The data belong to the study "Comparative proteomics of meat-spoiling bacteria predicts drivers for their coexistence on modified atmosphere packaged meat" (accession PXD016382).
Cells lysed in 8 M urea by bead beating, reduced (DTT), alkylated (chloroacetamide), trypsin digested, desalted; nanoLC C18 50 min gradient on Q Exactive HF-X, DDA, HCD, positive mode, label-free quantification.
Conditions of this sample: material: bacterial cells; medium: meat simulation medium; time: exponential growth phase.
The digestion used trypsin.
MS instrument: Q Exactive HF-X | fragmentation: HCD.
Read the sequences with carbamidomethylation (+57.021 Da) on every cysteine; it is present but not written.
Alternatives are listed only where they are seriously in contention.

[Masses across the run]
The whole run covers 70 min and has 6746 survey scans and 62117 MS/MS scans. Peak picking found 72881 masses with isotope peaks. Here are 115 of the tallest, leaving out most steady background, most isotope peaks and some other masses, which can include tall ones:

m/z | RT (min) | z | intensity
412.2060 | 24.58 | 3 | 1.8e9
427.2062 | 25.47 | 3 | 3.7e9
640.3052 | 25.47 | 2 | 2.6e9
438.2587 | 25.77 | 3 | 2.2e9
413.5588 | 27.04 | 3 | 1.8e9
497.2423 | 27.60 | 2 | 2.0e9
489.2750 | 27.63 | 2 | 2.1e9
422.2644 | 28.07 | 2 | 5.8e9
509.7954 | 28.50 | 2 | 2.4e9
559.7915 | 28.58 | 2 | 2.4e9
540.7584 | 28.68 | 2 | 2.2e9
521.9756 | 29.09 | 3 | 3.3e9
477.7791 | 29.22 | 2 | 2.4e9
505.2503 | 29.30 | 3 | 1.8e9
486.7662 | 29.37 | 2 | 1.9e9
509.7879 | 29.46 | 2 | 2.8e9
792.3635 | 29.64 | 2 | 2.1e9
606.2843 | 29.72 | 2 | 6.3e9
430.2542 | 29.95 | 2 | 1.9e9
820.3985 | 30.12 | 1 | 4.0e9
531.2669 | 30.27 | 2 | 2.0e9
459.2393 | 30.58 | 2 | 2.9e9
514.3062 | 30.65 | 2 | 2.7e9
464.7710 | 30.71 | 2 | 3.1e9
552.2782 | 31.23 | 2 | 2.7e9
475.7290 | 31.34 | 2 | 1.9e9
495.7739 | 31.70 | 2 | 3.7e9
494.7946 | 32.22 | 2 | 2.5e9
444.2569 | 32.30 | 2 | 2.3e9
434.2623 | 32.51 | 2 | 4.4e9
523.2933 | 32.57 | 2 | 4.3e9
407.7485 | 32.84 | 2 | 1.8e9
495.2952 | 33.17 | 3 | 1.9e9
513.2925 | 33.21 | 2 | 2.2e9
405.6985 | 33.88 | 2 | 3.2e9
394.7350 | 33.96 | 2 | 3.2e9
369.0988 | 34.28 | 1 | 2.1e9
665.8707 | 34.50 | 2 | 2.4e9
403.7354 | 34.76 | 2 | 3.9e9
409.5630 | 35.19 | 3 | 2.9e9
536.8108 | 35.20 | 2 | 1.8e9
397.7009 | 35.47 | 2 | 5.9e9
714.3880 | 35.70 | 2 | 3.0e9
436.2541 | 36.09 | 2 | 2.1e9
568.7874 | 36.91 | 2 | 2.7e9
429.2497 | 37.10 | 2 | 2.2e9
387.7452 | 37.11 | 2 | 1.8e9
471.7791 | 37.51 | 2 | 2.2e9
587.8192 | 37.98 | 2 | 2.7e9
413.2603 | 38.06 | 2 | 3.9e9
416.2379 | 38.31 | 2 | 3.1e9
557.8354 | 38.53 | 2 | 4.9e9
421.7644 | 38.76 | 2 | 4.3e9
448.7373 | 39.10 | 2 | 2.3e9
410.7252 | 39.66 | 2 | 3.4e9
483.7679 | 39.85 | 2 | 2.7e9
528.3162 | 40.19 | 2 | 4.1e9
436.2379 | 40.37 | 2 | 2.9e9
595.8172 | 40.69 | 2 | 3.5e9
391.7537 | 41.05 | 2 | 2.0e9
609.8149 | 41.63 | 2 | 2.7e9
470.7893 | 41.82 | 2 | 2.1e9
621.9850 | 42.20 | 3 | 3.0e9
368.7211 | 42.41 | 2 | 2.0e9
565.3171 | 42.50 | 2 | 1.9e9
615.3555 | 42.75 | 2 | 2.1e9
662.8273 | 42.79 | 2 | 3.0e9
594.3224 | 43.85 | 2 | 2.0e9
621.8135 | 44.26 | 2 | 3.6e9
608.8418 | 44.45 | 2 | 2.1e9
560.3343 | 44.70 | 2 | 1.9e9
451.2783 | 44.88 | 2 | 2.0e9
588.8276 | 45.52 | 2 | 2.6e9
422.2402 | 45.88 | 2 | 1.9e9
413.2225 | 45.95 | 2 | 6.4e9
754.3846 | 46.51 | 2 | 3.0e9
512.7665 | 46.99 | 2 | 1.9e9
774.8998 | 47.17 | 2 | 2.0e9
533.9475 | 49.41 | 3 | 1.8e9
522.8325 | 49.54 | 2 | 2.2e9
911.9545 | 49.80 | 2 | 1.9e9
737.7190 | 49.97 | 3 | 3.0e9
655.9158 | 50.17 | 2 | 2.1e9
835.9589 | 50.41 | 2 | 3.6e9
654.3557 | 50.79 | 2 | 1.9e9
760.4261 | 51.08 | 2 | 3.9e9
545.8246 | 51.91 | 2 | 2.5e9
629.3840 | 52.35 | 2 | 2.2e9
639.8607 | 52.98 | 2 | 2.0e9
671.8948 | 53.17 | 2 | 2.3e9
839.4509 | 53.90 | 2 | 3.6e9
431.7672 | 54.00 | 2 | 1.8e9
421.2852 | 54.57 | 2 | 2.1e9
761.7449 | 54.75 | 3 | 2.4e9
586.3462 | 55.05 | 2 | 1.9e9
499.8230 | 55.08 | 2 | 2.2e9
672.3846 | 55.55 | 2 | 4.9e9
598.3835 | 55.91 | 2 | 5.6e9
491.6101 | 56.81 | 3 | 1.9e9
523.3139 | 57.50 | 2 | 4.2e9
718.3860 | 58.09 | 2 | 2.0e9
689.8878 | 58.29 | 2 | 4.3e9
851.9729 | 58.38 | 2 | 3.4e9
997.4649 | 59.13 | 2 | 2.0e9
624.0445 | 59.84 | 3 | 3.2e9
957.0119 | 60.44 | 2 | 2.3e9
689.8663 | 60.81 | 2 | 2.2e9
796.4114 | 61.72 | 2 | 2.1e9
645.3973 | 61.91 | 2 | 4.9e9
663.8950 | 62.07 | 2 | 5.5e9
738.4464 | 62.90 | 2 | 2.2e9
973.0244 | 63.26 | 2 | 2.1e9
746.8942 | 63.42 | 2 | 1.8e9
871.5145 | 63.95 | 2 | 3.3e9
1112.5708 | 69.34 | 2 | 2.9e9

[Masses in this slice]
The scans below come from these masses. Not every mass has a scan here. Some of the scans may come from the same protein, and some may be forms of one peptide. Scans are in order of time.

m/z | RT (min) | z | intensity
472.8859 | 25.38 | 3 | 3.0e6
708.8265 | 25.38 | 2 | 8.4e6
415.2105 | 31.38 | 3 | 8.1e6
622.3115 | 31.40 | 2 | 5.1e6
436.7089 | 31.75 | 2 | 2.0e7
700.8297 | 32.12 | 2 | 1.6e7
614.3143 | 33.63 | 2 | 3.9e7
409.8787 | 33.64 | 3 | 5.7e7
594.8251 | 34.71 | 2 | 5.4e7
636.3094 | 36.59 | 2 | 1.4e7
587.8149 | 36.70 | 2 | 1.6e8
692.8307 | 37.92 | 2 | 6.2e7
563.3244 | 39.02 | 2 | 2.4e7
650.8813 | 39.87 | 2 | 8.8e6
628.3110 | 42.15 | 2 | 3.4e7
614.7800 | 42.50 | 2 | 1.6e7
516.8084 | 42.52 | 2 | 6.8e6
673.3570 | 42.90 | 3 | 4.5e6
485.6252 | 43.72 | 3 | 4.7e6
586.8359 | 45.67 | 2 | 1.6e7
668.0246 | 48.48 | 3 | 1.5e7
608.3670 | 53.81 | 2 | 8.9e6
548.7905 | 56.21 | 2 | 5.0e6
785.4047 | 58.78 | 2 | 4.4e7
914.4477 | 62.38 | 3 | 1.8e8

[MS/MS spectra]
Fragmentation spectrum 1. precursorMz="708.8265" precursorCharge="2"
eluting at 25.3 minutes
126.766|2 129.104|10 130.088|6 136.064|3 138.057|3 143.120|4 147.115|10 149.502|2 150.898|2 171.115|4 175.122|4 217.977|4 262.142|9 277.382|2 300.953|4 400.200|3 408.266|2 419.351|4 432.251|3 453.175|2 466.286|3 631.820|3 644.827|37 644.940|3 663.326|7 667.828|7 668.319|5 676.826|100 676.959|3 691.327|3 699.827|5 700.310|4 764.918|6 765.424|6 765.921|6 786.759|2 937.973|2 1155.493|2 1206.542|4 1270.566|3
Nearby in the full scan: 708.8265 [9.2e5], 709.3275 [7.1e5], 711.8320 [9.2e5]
Identified fragments: prec-64^2+ 676.83, y1-18 129.10, y1 147.12, y2 262.14, a5 663.33, y1-17 130.09, prec-18^2+ 699.83, b10-64 1206.54, prec-17^2+ 700.31, b5 691.33, y4 432.25, b3 400.20, b9 1155.49
Match: RNEQYM(ox)M(ox)GLDK (prob. 90%)
Source protein: DUF1129 domain-containing protein (MX635_09080, A0AAW8R9U6)

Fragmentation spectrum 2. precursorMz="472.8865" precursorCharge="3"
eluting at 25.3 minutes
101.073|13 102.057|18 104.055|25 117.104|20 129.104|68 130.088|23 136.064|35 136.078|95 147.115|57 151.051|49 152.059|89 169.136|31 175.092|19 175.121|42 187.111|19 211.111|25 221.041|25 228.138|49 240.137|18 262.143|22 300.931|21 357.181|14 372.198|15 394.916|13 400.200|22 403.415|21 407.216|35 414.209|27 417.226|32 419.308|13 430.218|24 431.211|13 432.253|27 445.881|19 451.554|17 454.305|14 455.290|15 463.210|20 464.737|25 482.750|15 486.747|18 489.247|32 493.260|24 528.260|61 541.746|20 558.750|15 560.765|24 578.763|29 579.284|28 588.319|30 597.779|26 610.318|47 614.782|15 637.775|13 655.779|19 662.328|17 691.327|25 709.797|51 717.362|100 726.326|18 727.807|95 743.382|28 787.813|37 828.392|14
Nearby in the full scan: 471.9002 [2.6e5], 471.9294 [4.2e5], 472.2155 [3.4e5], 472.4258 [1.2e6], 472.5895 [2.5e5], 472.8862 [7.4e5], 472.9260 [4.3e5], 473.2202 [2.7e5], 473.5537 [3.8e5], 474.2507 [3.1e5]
The same neutral mass as scan 1, at another charge and at about the same time. The peaks in common include that scan's b3, b5, y1, y2 and y4.
Identified fragments: imm. Y 136.08, y1-18 129.10, b4 528.26, y1 147.12, y5 579.28, y4 432.25, b5 691.33, imm. M 104.06, y1-17 130.09, b3 400.20, y2 262.14, imm. E 102.06, y6 726.33, prec-64^3+ 451.55, y6-64 662.33, imm. Q 101.07
Match: RNEQYM(ox)M(ox)GLDK (prob. 99%)
Source protein: DUF1129 domain-containing protein (MX635_09080, A0AAW8R9U6)

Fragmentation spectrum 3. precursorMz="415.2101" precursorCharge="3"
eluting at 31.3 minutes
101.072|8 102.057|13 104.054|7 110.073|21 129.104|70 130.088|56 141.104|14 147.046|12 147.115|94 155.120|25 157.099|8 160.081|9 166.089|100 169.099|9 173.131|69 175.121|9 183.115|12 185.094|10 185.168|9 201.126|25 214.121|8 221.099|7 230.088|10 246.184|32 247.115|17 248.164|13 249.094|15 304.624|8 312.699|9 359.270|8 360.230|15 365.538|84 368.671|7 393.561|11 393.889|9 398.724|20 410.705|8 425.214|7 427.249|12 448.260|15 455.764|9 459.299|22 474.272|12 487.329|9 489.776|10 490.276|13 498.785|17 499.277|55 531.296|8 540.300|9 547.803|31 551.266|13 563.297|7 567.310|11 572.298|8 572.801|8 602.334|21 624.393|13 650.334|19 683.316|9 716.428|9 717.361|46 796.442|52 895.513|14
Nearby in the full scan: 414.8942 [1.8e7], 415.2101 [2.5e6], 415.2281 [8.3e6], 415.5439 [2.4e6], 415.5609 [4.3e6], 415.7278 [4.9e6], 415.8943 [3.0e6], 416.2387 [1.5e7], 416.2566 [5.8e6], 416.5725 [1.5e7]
Identified fragments: y1 147.12, y1-17 130.09, y2 246.18, y4 459.30, imm. H 110.07, a2 249.09, y3 360.23, imm. E 102.06, imm. M 104.05
Match: M(ox)EHEELVNVK (prob. 90%)
Source protein: DUF1129 domain-containing protein (MX635_09080, A0AAW8R9U6)

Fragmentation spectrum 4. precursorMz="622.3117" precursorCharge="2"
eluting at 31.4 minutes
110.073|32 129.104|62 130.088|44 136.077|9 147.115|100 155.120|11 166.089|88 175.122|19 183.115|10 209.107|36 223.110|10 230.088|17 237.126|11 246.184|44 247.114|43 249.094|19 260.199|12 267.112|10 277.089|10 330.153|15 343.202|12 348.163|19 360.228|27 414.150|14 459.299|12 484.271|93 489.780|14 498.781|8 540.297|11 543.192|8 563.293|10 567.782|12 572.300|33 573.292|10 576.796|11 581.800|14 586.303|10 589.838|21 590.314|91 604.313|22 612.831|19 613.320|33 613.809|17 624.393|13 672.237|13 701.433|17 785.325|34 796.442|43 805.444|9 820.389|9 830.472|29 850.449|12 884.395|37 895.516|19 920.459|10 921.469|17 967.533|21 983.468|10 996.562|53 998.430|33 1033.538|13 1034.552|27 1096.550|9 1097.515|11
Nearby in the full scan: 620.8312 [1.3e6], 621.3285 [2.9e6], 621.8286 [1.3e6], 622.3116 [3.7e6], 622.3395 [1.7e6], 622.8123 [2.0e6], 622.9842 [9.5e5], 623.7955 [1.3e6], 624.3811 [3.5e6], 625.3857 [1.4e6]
Same neutral mass as scan 3, at another charge and at about the same time. Shared peaks include scan 3's y1, y2, y3 and y4.
Identified fragments: y1 147.12, y8^2+ 484.27, prec-64^2+ 590.31, y1-18 129.10, y2 246.18, y1-17 130.09, b7 884.40, b6 785.33, b8 998.43, imm. H 110.07, y7 830.47, y3 360.23, y8 967.53, a2 249.09, y6 701.43, b3 414.15, b5 672.24, y4 459.30, y3-17 343.20, b9 1097.52, b2 277.09, b7-64 820.39, b4 543.19
Match: M(ox)EHEELVNVK (prob. 99%)
Source protein: DUF1129 domain-containing protein (MX635_09080, A0AAW8R9U6)
Likely also present: VM(ox)TVGDHQLVK [z=2] - b2 247.11, b3 348.16, y5 624.39, y7 796.44, y8 895.52, y9 996.56

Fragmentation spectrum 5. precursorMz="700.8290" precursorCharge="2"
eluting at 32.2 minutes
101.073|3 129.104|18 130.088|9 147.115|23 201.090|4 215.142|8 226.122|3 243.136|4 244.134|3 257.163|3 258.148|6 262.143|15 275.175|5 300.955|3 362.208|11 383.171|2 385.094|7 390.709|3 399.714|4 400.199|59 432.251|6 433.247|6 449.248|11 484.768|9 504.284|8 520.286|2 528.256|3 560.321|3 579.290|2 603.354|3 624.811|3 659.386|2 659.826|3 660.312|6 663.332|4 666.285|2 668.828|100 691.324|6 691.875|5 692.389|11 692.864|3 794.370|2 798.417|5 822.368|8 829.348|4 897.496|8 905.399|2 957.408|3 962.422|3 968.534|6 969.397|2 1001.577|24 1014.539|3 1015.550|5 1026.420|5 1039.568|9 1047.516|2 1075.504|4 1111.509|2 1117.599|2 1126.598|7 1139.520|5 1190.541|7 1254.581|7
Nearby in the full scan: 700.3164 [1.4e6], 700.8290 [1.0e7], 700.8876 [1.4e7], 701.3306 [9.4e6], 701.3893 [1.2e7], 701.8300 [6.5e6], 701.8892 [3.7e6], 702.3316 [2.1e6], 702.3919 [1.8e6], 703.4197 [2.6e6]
Relative to scan 2, the neutral mass is about 15.99 Da lighter. Recurring here: scan 2's b3, b4, b5, y1, y2, y4 and y5.
Identified fragments: prec-64^2+ 668.83, b3 400.20, y1 147.12, y1-18 129.10, y2 262.14, y1-17 130.09, b6 822.37, b10-64 1190.54, y4 432.25, b5 691.32, b9 1139.52, b8 1026.42, a5 663.33, b4 528.26, b8-64 962.42, imm. Q 101.07, y2-18 244.13, b7 969.40, b3-17 383.17, b7-64 905.40, a6 794.37, a9 1111.51, y5 579.29
Match: RNEQYMM(ox)GLDK (prob. 99%)
Source protein: DUF1129 domain-containing protein (MX635_09080, A0AAW8R9U6)
Likely also present: RAGDPSTLVAASQK [z=2] - y2 275.18, y3 362.21, y4 433.25, y5 504.28, y6 603.35, b8 798.42, b9 897.50, b10 968.53, y10 1001.58, b11 1039.57, b12 1126.60

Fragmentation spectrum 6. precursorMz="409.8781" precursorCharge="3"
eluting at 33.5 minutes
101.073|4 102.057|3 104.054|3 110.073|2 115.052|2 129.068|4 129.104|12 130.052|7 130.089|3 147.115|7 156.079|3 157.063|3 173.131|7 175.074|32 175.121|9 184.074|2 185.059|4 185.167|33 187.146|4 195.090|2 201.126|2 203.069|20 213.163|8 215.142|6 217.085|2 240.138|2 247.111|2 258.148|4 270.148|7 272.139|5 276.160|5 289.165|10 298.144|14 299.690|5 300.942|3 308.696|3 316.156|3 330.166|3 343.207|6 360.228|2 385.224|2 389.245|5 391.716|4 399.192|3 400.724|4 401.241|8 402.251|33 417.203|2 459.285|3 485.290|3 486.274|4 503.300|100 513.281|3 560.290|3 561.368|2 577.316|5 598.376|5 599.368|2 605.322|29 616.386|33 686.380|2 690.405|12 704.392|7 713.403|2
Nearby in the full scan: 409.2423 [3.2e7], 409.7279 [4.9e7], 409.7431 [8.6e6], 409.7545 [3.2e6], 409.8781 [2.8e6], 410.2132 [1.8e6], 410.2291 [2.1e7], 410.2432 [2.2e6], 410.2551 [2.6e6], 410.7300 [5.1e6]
Identified fragments: y1 147.12, imm. M 104.05, y4 459.29, y1-17 130.09, imm. E 102.06, y3 360.23, imm. H 110.07
Match: MEHEELVNVK (prob. 90%)
Source protein: DUF1129 domain-containing protein (MX635_09080, A0AAW8R9U6)

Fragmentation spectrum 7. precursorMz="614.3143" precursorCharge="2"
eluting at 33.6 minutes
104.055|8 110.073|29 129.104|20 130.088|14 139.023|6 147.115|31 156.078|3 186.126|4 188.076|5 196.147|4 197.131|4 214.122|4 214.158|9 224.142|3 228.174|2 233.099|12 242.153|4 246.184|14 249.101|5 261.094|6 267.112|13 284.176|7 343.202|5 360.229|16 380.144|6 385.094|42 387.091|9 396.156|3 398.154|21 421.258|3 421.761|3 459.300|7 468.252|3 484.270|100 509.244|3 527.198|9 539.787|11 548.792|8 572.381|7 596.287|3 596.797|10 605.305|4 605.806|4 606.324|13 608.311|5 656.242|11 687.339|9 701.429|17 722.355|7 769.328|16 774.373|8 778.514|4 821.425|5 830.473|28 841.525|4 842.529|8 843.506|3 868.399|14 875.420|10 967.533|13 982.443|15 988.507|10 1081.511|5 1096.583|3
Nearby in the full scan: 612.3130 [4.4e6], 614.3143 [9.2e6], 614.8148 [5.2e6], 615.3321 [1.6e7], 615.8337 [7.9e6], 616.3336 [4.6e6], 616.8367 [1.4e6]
Compared with scan 3, the neutral mass is about 15.99 Da lighter. The peaks in common include that scan's y1, y2, y3 and y4.
Identified fragments: y8^2+ 484.27, y1 147.12, imm. H 110.07, y7 830.47, b3 398.15, y1-18 129.10, y6 701.43, b6 769.33, y3 360.23, b8 982.44, b7 868.40, y1-17 130.09, y2 246.18, y8 967.53, int EH 267.11, a2 233.10, b5 656.24, y9-18^2+ 539.79, b4 527.20, imm. M 104.06, y9^2+ 548.79, y4 459.30, y5 572.38, b2 261.09, b3-18 380.14, y3-17 343.20, int EH-18 249.10, b9 1081.51, prec-17^2+ 605.81, prec-18^2+ 605.31, int VN 214.12, int VN-28 186.13, int HEEL 509.24, y9 1096.58, int EHE 396.16, y2-18 228.17
Match: MEHEELVNVK (prob. 99%)
Source protein: DUF1129 domain-containing protein (MX635_09080, A0AAW8R9U6)

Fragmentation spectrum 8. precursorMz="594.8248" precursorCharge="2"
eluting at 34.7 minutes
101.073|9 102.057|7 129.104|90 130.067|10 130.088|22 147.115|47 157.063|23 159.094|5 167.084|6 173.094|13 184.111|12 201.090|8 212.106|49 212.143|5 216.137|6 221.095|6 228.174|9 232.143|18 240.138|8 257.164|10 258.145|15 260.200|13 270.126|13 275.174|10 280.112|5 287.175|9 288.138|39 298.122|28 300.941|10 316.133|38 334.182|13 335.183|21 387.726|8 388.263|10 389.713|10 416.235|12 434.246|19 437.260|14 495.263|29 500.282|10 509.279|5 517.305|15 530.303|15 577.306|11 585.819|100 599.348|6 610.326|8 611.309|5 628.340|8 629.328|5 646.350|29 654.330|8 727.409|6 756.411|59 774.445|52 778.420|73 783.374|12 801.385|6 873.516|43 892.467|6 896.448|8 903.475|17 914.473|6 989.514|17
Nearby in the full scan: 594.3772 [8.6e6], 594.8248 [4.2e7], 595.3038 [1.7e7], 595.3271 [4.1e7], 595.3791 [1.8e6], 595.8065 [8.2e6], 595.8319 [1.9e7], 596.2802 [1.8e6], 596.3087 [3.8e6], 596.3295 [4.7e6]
Identified fragments: prec-18^2+ 585.82, y1-18 129.10, y6 774.45, y1 147.12, y7 873.52, a2 288.14, b2 316.13, y5 646.35, b2-18 298.12, y1-17 130.09, y4 517.31, y8^2+ 530.30, y2-17 258.15, y7^2+ 437.26, b6-18 783.37, y4-17 500.28, y3 388.26, y2 275.17, y2-18 257.16, imm. Q 101.07, int VK 228.17, y6^2+ 387.73, b5-18 654.33, y5-18 628.34, a1 102.06, b7 914.47, b6 801.39, y5-17 629.33, imm. W 159.09
Match: EWVKEELQK (prob. 99%)
Source protein: Uncharacterized protein (MX635_04775, A0AAW8RBT1)

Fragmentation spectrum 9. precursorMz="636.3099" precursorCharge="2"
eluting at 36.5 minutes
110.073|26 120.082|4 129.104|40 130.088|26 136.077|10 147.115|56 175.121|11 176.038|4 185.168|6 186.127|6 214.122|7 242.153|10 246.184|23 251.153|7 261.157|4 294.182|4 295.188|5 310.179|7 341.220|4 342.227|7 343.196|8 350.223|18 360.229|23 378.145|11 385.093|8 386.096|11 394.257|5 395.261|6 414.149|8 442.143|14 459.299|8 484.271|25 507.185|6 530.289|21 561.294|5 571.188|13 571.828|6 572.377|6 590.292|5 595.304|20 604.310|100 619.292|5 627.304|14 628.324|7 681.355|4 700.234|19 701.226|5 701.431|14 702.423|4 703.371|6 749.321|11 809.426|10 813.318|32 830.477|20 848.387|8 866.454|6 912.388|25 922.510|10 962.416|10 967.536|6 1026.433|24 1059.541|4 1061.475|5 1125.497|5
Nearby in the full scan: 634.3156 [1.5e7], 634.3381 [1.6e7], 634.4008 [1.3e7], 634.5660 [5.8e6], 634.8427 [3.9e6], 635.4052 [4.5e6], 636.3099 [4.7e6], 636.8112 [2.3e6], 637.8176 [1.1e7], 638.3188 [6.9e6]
Against scan 4, this peptide measures about 28.00 Da heavier. Shared peaks include that scan's y1, y2, y3, y4, y6, y7, y8 and y8^2+. Shifted by that mass: that scan's b3 to 442.14, b4 to 571.19, b5 to 700.23, b6 to 813.32, b7 to 912.39.
Identified fragments: prec-64^2+ 604.31, y1 147.12, y1-18 129.10, b6 813.32, imm. H 110.07, y1-17 130.09, y8^2+ 484.27, b7 912.39, b8 1026.43, y2 246.18, y3 360.23, y7 830.48, b5 700.23, y6 701.43, prec-18^2+ 627.30, b3 442.14, b4 571.19, b3-64 378.15, b6-64 749.32, b7-64 848.39, a3 414.15, y4 459.30, int VN 214.12, int VN-28 186.13, y8 967.54, y5 572.38, b9 1125.50, b1 176.04
Match: (fo)-M(ox)EHEELVNVK (prob. 90%)
Source protein: DUF1129 domain-containing protein (MX635_09080, A0AAW8R9U6)

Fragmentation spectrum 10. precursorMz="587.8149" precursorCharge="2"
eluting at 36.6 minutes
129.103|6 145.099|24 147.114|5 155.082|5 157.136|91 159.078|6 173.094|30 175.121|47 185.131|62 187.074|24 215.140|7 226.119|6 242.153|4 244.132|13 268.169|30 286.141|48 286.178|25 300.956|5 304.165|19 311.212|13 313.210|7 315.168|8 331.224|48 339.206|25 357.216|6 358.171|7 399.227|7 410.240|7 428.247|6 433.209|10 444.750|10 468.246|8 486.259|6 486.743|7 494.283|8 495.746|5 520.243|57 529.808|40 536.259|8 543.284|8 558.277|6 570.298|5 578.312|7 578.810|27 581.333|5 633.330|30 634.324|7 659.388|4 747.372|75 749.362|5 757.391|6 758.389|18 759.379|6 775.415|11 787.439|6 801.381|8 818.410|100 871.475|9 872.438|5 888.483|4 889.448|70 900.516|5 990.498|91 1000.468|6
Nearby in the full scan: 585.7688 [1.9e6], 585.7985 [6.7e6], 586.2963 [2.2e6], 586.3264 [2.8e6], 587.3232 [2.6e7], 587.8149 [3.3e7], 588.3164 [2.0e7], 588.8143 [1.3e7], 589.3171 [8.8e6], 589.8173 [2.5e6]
Identified fragments: y7 818.41, y9 990.50, a2 157.14, y6 747.37, y8 889.45, b2 185.13, y4 520.24, y1 175.12, int TA 173.09, b3-18 268.17, y5 633.33, prec-18^2+ 578.81, b3 286.18, b4-18 339.21, int TA-28 145.10, y2 304.17, int TAA 244.13, y3 433.21, y7-17 801.38, y10-18^2+ 543.28, int NLS 315.17, int LT 215.14, y9-18^2+ 486.74, b4 357.22, int TAA-18 226.12, int TA-18 155.08
Match: ALTAANLSEER (prob. 99%)
Source protein: DUF1129 domain-containing protein (MX635_09080, A0AAW8R9U6)
Likely also present: DAVISIEDRR [z=2] - b2 187.07, b3 286.14, y2 331.22, b4 399.23, b5 486.26, y6 775.42

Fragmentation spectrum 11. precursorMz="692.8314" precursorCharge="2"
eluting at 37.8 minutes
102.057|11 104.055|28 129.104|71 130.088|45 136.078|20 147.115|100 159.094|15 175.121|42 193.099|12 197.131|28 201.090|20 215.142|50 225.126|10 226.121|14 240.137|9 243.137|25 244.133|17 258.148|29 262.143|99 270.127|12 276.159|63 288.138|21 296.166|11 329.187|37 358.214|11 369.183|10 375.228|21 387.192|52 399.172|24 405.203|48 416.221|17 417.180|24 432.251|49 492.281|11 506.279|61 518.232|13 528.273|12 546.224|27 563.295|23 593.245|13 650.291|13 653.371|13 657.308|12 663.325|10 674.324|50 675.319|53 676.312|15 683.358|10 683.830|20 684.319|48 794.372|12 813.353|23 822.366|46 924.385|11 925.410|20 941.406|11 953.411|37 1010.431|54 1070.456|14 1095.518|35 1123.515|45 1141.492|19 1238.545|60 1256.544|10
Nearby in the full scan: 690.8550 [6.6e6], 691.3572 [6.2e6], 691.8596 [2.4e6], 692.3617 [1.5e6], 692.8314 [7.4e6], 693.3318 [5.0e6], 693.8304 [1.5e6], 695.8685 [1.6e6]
Relative to scan 5, the neutral mass is about 16.00 Da lighter. Shared peaks include that scan's b6, y1, y2 and y4. Shifted by that mass: scan 5's b7 to 953.41, b8 to 1010.43, b9 to 1123.52, y5 to 563.30.
Identified fragments: y1 147.12, y2 262.14, y1-18 129.10, b10 1238.55, b8 1010.43, y4 432.25, prec-17^2+ 684.32, b6 822.37, y1-17 130.09, b9 1123.52, b7 953.41, a9 1095.52, imm. M 104.06, y5 563.30, y3 375.23, prec-18^2+ 683.83, imm. Y 136.08, a7 925.41, y2-18 244.13, a6 794.37, imm. E 102.06
Match: RNEQYMMGLDK (prob. 99%)
Source protein: DUF1129 domain-containing protein (MX635_09080, A0AAW8R9U6)
Likely also present: ELAEQYNMEEK [z=2] - b2 243.14, y2 276.16, y3 405.20, y5 650.29, y6 813.35, y8 1070.46, y9 1141.49

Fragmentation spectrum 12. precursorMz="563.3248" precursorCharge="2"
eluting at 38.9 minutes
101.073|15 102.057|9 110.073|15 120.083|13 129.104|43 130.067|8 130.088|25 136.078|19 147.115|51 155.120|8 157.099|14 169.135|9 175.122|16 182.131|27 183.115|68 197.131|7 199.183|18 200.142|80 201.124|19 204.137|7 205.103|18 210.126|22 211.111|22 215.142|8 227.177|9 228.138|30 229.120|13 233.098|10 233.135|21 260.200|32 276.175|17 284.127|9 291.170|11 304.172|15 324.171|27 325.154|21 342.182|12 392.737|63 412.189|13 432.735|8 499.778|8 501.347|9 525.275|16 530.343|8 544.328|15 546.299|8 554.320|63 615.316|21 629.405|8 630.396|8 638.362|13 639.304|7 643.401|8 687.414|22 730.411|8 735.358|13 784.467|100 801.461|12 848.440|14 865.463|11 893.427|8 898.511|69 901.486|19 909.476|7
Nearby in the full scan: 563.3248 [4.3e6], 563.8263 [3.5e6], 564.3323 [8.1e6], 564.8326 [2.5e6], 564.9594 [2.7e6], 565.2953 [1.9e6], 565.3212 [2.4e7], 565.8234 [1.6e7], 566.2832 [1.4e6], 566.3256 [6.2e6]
Identified fragments: y7 784.47, a2 200.14, y8 898.51, prec-18^2+ 554.32, y7^2+ 392.74, y1 147.12, y1-18 129.10, y2 260.20, b2 228.14, b3-18 324.17, y1-17 130.09, y6 687.41, b2-17 211.11, b2-18 210.13, b3-17 325.15, int LI-28 199.18, int PGEQL 525.28, a1 101.07, b8-18 848.44, b7-18 735.36, int PGEQ 412.19, int PGEQLI 638.36, b3 342.18, y4 501.35, int PGE 284.13, imm. E 102.06, int LI 227.18, y5 630.40
Match: QVNPGEQLIK (prob. 99%)
Source protein: Diadenylate cyclase (dacA, A0A2R7ZWJ5)

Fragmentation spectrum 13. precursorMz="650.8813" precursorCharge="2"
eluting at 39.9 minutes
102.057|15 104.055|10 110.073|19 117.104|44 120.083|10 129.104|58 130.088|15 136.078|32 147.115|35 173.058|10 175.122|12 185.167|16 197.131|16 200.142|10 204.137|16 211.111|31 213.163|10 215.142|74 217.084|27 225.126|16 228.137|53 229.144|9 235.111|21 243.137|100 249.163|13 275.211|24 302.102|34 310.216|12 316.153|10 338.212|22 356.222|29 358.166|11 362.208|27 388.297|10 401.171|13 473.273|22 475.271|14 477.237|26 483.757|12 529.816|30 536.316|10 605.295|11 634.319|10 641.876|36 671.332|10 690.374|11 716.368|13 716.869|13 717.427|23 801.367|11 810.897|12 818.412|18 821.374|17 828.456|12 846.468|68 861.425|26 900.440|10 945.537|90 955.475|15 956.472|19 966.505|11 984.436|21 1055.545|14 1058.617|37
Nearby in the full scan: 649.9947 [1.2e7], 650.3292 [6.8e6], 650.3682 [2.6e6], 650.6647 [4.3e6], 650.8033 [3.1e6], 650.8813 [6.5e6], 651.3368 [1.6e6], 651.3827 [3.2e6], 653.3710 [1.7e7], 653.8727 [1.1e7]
Identified fragments: b2 243.14, y8 945.54, a2 215.14, y7 846.47, y1-18 129.10, y9 1058.62, prec-18^2+ 641.88, y1 147.12, y9^2+ 529.82, b3 356.22, y2 275.21, y6 717.43, b3-18 338.21, y8^2+ 473.27, int IV-28 185.17, b2-18 225.13, a1 102.06, y1-17 130.09, y7-18 828.46, int VEE 358.17, int IV 213.16, y3 388.30
Match: ELIVEEEAIKK (prob. 99%)
Source protein: Diadenylate cyclase (dacA, A0A2R7ZWJ5)

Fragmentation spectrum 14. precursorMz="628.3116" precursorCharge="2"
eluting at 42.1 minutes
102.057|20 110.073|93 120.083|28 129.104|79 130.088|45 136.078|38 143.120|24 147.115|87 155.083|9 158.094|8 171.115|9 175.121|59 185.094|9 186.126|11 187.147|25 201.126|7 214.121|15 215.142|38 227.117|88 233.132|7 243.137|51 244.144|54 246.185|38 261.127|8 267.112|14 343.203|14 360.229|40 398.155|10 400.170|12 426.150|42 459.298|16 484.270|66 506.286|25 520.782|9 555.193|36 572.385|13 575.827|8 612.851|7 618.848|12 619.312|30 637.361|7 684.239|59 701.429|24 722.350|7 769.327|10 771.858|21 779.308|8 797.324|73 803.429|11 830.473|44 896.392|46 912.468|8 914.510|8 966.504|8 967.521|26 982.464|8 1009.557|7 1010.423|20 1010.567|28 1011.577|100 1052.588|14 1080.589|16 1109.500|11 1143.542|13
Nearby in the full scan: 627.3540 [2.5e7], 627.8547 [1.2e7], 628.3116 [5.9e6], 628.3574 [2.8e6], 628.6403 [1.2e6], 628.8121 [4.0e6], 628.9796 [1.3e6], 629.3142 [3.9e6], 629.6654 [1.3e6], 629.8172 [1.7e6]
Relative to scan 9, the neutral mass is about 16.00 Da lighter. Shared peaks include scan 9's y1, y2, y3, y4, y5, y6, y7 and y8^2+. Moved by the same mass: that scan's b3 to 426.15, b4 to 555.19, b5 to 684.24, b6 to 797.32, b7 to 896.39.
Identified fragments: imm. H 110.07, y1 147.12, y1-18 129.10, b6 797.32, y8^2+ 484.27, b5 684.24, int EL 243.14, b7 896.39, y1-17 130.09, y7 830.47, b3 426.15, y3 360.23, int EL-28 215.14, y2 246.19, b4 555.19, prec-18^2+ 619.31, y6 701.43, imm. E 102.06, y4 459.30, int VN 214.12, y3-17 343.20, int EH 267.11, y5 572.39, int VN-28 186.13, b9 1109.50, a6 769.33, a3 398.16, b6-18 779.31
Match: (fo)-MEHEELVNVK (prob. 90%)
Source protein: DUF1129 domain-containing protein (MX635_09080, A0AAW8R9U6)

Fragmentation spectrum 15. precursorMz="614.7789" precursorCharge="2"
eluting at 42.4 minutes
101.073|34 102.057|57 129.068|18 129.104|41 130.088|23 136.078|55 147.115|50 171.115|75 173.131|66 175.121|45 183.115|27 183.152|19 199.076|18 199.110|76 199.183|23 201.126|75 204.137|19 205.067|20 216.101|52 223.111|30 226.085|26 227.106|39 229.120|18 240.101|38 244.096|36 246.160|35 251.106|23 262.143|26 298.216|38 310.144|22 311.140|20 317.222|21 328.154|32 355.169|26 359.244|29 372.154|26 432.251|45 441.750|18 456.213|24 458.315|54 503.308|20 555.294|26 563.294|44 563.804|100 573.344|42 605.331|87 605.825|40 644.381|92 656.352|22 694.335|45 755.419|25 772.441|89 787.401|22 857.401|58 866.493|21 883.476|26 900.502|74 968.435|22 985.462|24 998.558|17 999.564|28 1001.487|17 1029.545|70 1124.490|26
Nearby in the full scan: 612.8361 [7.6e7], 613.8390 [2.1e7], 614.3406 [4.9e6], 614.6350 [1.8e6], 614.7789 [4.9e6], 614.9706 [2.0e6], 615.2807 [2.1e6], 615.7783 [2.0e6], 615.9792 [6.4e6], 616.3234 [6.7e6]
Relative to scan 11, this peptide measures about 156.11 Da lighter. Shared peaks include scan 11's y1, y2, y4 and y5.
Identified fragments: y7 857.40, imm. E 102.06, imm. Y 136.08, a2 216.10, y1 147.12, y6 694.34, y4 432.25, y5 563.29, y1-18 129.10, b2 244.10, imm. Q 101.07, b3 372.15, y2 262.14, b2-18 226.09, y8 985.46, y1-17 130.09, y8-17 968.44
Match: NEQYMMGLDK (prob. 99%)
Source protein: DUF1129 domain-containing protein (MX635_09080, A0AAW8R9U6)

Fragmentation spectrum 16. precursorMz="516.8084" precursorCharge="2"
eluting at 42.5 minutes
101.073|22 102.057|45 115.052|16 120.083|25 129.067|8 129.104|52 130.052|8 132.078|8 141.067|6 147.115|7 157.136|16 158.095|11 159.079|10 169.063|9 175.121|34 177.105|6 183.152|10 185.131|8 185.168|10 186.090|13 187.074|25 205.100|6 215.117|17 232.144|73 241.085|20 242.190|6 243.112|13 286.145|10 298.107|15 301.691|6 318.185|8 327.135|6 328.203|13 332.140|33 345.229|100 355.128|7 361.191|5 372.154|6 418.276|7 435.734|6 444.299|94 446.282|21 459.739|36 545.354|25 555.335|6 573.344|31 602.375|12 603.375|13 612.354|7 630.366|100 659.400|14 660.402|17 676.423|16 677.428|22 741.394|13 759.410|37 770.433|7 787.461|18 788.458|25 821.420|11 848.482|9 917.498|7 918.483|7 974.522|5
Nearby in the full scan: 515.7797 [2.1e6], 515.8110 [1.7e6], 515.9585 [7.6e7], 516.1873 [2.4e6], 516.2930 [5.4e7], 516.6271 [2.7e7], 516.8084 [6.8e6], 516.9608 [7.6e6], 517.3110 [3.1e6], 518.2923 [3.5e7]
Identified fragments: no assignments
Match: unidentified

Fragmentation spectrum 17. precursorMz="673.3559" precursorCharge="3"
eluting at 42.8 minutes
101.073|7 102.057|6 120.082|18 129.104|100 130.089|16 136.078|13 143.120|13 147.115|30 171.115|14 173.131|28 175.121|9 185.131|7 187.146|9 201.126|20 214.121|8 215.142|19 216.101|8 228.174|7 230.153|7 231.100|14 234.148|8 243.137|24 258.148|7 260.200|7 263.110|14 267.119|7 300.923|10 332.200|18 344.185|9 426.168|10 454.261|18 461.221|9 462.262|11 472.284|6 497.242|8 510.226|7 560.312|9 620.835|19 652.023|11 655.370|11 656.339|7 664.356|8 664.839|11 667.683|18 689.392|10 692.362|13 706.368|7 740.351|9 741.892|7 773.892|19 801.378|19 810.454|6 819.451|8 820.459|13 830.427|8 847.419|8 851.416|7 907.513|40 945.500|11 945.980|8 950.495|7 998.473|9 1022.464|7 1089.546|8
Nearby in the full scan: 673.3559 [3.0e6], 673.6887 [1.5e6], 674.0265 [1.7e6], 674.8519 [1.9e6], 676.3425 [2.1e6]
Identified fragments: y1-18 129.10, y8 907.51, y1 147.12, y13^2+ 773.89, y3 332.20, y8^2+ 454.26, prec-17^3+ 667.68, y1-17 130.09, y12^2+ 692.36, imm. Y 136.08, prec-64^3+ 652.02, y5 560.31, b8 998.47, int TEI 344.19, y14^2+ 830.43, imm. Q 101.07, b2 230.15, y2-17 258.15, b7 851.42, y13-64^2+ 741.89, imm. E 102.06, b4 472.28, y7 810.45
Match: KTEIYSEM(ox)LPHLVEGQK (prob. 99%)
Source protein: DUF1129 domain-containing protein (MX635_09080, A0AAW8R9U6)

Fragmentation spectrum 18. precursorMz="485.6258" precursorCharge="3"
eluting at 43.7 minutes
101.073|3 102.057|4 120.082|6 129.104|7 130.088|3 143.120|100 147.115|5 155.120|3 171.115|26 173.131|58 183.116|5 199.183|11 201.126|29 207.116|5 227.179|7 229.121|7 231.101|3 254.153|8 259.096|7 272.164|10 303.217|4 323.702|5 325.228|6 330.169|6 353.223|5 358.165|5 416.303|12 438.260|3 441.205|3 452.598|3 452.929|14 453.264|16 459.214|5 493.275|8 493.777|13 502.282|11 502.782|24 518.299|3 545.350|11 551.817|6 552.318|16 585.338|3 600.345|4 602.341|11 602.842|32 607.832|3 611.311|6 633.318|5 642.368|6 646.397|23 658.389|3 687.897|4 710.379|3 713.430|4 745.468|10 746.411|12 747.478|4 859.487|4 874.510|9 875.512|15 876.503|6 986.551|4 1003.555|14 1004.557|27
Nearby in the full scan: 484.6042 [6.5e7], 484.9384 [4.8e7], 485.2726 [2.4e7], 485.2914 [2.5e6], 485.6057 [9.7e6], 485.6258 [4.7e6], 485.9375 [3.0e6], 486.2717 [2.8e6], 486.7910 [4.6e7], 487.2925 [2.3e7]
Identified fragments: y5 646.40, y3 416.30, y4 545.35, y6 745.47, y1-18 129.10, y5^2+ 323.70, y1 147.12, imm. E 102.06, y12^3+ 452.60, imm. Q 101.07, y1-17 130.09
Match: VNLSQPAVTERIK (prob. 70%)
Source protein: Lrp/AsnC family transcriptional regulator (CNY62_03575, A0A1D2L2M8, Brochothrix thermosphacta), if the peptide is right

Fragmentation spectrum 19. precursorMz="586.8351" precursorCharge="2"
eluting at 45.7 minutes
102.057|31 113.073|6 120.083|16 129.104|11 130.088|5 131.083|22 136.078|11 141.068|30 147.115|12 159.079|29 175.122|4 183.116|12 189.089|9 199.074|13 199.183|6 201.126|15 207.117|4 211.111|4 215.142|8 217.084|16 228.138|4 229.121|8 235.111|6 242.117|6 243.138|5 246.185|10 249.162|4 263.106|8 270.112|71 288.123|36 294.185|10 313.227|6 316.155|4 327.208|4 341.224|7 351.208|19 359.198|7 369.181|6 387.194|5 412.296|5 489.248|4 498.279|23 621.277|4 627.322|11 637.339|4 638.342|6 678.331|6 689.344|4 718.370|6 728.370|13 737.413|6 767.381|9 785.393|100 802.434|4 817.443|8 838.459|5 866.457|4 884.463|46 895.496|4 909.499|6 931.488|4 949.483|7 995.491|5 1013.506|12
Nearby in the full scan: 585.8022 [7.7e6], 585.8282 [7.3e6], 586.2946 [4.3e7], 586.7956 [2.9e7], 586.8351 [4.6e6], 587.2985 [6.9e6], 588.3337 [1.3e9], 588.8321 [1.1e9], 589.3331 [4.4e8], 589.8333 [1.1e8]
Against scan 13, this peptide measures about 128.09 Da lighter. Recurring here: scan 13's b2 and y1. Moved by the same mass: that scan's y7 to 718.37 (y6 here), y8 to 817.44 (y7 here).
Identified fragments: a1 102.06, y1 147.12, y7 817.44, a2 215.14, y6 718.37, b2 243.14, y1-17 130.09
Match: ELIVEEEAIK (prob. 90%)
Source protein: Diadenylate cyclase (dacA, A0A2R7ZWJ5)

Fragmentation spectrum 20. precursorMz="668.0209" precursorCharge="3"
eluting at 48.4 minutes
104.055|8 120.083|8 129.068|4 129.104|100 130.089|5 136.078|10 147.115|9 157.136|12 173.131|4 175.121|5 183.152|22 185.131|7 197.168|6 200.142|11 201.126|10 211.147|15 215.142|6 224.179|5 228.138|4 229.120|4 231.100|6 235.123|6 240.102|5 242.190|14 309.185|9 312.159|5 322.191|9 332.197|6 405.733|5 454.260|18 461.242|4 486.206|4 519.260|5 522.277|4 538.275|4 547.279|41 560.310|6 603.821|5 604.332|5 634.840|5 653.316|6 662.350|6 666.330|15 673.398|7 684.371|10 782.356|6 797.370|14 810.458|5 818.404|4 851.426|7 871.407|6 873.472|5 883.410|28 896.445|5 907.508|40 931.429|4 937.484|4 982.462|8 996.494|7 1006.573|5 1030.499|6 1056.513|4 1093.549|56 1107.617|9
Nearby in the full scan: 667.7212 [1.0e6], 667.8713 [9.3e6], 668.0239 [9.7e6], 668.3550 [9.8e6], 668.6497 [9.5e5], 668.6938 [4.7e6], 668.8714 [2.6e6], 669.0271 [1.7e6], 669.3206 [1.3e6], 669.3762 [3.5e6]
Relative to scan 17, this peptide measures about 16.01 Da lighter. The peaks in common include scan 17's b7, y1, y3, y5, y7, y8 and y8^2+. Moved by the same mass: scan 17's b8 to 982.46.
Identified fragments: y1-18 129.10, y8 907.51, y8^2+ 454.26, imm. Y 136.08, y1 147.12, imm. M 104.06, b8 982.46, b7 851.43, y6 673.40, y3 332.20, y5 560.31, prec-17^3+ 662.35, y7^2+ 405.73, y7 810.46, y1-17 130.09, y16^2+ 937.48, y4 461.24
Match: KTEIYSEMLPHLVEGQK (prob. 90%)
Source protein: DUF1129 domain-containing protein (MX635_09080, A0AAW8R9U6)
Likely also present: KLPITEMAEFR [z=2] - y1 175.12, b2 242.19, y2 322.19, y4 522.28, y5 653.32, y6 782.36, y7 883.41, y8 996.49, y9 1093.55

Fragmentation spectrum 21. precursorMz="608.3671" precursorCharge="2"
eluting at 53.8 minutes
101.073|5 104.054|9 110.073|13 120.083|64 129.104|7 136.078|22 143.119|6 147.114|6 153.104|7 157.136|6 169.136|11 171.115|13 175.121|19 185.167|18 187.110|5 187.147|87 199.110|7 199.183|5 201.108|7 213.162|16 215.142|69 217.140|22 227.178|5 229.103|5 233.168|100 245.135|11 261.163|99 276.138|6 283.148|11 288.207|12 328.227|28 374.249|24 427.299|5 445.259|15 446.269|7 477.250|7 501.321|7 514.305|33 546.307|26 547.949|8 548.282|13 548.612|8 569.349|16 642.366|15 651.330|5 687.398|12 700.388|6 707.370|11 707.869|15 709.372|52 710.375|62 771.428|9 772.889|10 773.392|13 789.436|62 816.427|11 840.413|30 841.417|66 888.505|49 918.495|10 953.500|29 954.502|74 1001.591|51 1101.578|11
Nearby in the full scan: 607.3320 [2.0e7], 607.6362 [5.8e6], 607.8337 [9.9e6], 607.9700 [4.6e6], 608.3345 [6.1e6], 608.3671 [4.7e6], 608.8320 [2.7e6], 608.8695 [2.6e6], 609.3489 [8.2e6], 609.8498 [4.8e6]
Identified fragments: a2 187.15, b2 215.14, imm. F 120.08, y6 789.44, y8 1001.59, y7 888.51, y4 514.31, b3 328.23, y1 175.12, y5 642.37, y2 288.21, y6-18 771.43, imm. Q 101.07, b4 427.30
Match: TIIVFQPEIR (prob. 99%)
Source protein: Diadenylate cyclase (dacA, A0A2R7ZWJ5)

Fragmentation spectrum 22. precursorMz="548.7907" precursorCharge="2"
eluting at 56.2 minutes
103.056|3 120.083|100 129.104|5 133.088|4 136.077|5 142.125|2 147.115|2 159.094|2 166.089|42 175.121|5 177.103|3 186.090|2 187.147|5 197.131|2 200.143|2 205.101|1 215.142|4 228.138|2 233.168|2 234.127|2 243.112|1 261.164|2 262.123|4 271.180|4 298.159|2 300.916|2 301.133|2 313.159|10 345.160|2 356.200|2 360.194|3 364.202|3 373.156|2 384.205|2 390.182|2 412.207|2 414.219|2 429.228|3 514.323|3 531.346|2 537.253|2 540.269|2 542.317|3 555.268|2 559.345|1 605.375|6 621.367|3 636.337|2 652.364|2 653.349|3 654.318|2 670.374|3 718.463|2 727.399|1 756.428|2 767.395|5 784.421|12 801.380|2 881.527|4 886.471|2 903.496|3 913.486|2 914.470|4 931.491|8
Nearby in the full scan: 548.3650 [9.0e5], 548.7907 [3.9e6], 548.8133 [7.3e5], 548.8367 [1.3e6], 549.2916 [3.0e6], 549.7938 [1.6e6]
Identified fragments: imm. F 120.08, y1 166.09, b7 784.42, y2 313.16, b8 931.49, b7-17 767.40, int GGF 262.12, b8-17 914.47, b4 542.32, b5 670.37, a4 514.32, a8 903.50, b6^2+ 364.20, b5-17 653.35, b3 429.23, int QGGF 390.18, int WN 301.13, int NIQ 356.20, b5-18 652.36, y5 555.27, imm. W 159.09, int NI-28 200.14, a7 756.43, b8-18 913.49, int NI 228.14, b2-17 298.16, b7-17^2+ 384.21, b3-17 412.21, int WNI 414.22, int QG 186.09, int GF 205.10, int QGG 243.11, b6 727.40
Match: KWNIQGGFF (prob. 99%)
Source protein: DUF1129 domain-containing protein (MX635_09080, A0AAW8R9U6)

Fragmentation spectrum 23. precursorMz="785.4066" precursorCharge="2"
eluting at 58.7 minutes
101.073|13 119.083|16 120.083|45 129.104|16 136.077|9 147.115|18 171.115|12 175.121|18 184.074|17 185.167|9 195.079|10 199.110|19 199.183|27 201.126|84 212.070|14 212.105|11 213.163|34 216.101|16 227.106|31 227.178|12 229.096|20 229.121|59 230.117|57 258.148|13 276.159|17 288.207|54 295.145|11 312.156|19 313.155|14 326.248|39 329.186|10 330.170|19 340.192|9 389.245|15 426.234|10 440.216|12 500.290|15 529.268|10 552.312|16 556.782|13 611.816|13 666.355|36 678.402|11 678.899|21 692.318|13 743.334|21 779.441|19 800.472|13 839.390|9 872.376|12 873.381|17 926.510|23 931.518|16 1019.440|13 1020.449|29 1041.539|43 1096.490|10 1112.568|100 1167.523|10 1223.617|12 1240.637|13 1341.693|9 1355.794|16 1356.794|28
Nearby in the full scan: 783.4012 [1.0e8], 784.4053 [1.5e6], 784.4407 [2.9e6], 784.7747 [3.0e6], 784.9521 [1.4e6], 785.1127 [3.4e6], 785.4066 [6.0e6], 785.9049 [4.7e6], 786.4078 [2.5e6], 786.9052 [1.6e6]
Identified fragments: y9 1112.57, a2 201.13, b2 229.12, int TQ 230.12, imm. F 120.08, y8 1041.54, y5 666.36, y7 926.51, y6 779.44, b3 330.17, b3-18 312.16, y1 147.12, y2 276.16, y1-18 129.10, y4 552.31, y3 389.25, y2-18 258.15, y10 1240.64, imm. Q 101.07, y10-18^2+ 611.82, y10-17 1223.62, b4-18 440.22, int TQ-18 212.11, b5 529.27, y11 1341.69, imm. Y 136.08
Match: DLTQADFINYLEK (prob. 99%)
Source protein: Diadenylate cyclase (dacA, A0A2R7ZWJ5)

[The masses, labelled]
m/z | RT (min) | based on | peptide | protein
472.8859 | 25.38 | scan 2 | RNEQYM(ox)M(ox)GLDK | DUF1129 domain-containing protein (A0AAW8R9U6)
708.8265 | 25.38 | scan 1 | RNEQYM(ox)M(ox)GLDK | DUF1129 domain-containing protein (A0AAW8R9U6)
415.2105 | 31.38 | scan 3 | M(ox)EHEELVNVK | DUF1129 domain-containing protein (A0AAW8R9U6)
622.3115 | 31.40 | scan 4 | M(ox)EHEELVNVK | DUF1129 domain-containing protein (A0AAW8R9U6)
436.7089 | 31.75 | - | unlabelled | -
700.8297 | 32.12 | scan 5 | RNEQYMM(ox)GLDK | DUF1129 domain-containing protein (A0AAW8R9U6)
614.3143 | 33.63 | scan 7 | MEHEELVNVK | DUF1129 domain-containing protein (A0AAW8R9U6)
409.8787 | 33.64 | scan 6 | MEHEELVNVK | DUF1129 domain-containing protein (A0AAW8R9U6)
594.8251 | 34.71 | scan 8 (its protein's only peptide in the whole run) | EWVKEELQK | Uncharacterized protein (A0AAW8RBT1) (rests on one peptide)
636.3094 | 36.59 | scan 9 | (fo)-M(ox)EHEELVNVK | DUF1129 domain-containing protein (A0AAW8R9U6)
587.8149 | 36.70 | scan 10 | ALTAANLSEER | DUF1129 domain-containing protein (A0AAW8R9U6)
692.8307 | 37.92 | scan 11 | RNEQYMMGLDK | DUF1129 domain-containing protein (A0AAW8R9U6)
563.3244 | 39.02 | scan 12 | QVNPGEQLIK | dacA
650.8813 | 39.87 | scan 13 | ELIVEEEAIKK | dacA
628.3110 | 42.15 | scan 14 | (fo)-MEHEELVNVK | DUF1129 domain-containing protein (A0AAW8R9U6)
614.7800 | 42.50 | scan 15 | NEQYMMGLDK | DUF1129 domain-containing protein (A0AAW8R9U6)
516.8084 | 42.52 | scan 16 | unlabelled | -
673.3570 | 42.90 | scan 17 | KTEIYSEM(ox)LPHLVEGQK | DUF1129 domain-containing protein (A0AAW8R9U6)
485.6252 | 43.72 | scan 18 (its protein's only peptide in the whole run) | VNLSQPAVTERIK (uncertain) | Lrp/AsnC family transcriptional regulator (A0A1D2L2M8), if the peptide is right (rests on one peptide)
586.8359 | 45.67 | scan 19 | ELIVEEEAIK | dacA
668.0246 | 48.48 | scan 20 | KTEIYSEMLPHLVEGQK | DUF1129 domain-containing protein (A0AAW8R9U6)
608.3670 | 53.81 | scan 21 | TIIVFQPEIR | dacA
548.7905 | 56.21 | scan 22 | KWNIQGGFF | DUF1129 domain-containing protein (A0AAW8R9U6)
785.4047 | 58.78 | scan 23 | DLTQADFINYLEK | dacA
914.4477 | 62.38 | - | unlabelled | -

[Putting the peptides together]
- Scans 1, 2, 3, 4, 5, 6, 7, 9, 10, 11, 14, 15, 17, 20 and 22: 6 peptides of DUF1129 domain-containing protein (MX635_09080, A0AAW8R9U6). These scans cover residues 1-10, 23-61 and 221-229 of its 229 residues.
- Scans 12, 13, 19, 21 and 23: 5 peptides of Diadenylate cyclase (dacA, A0A2R7ZWJ5). These scans cover residues 79-88, 106-115 and 240-263 of its 279 residues.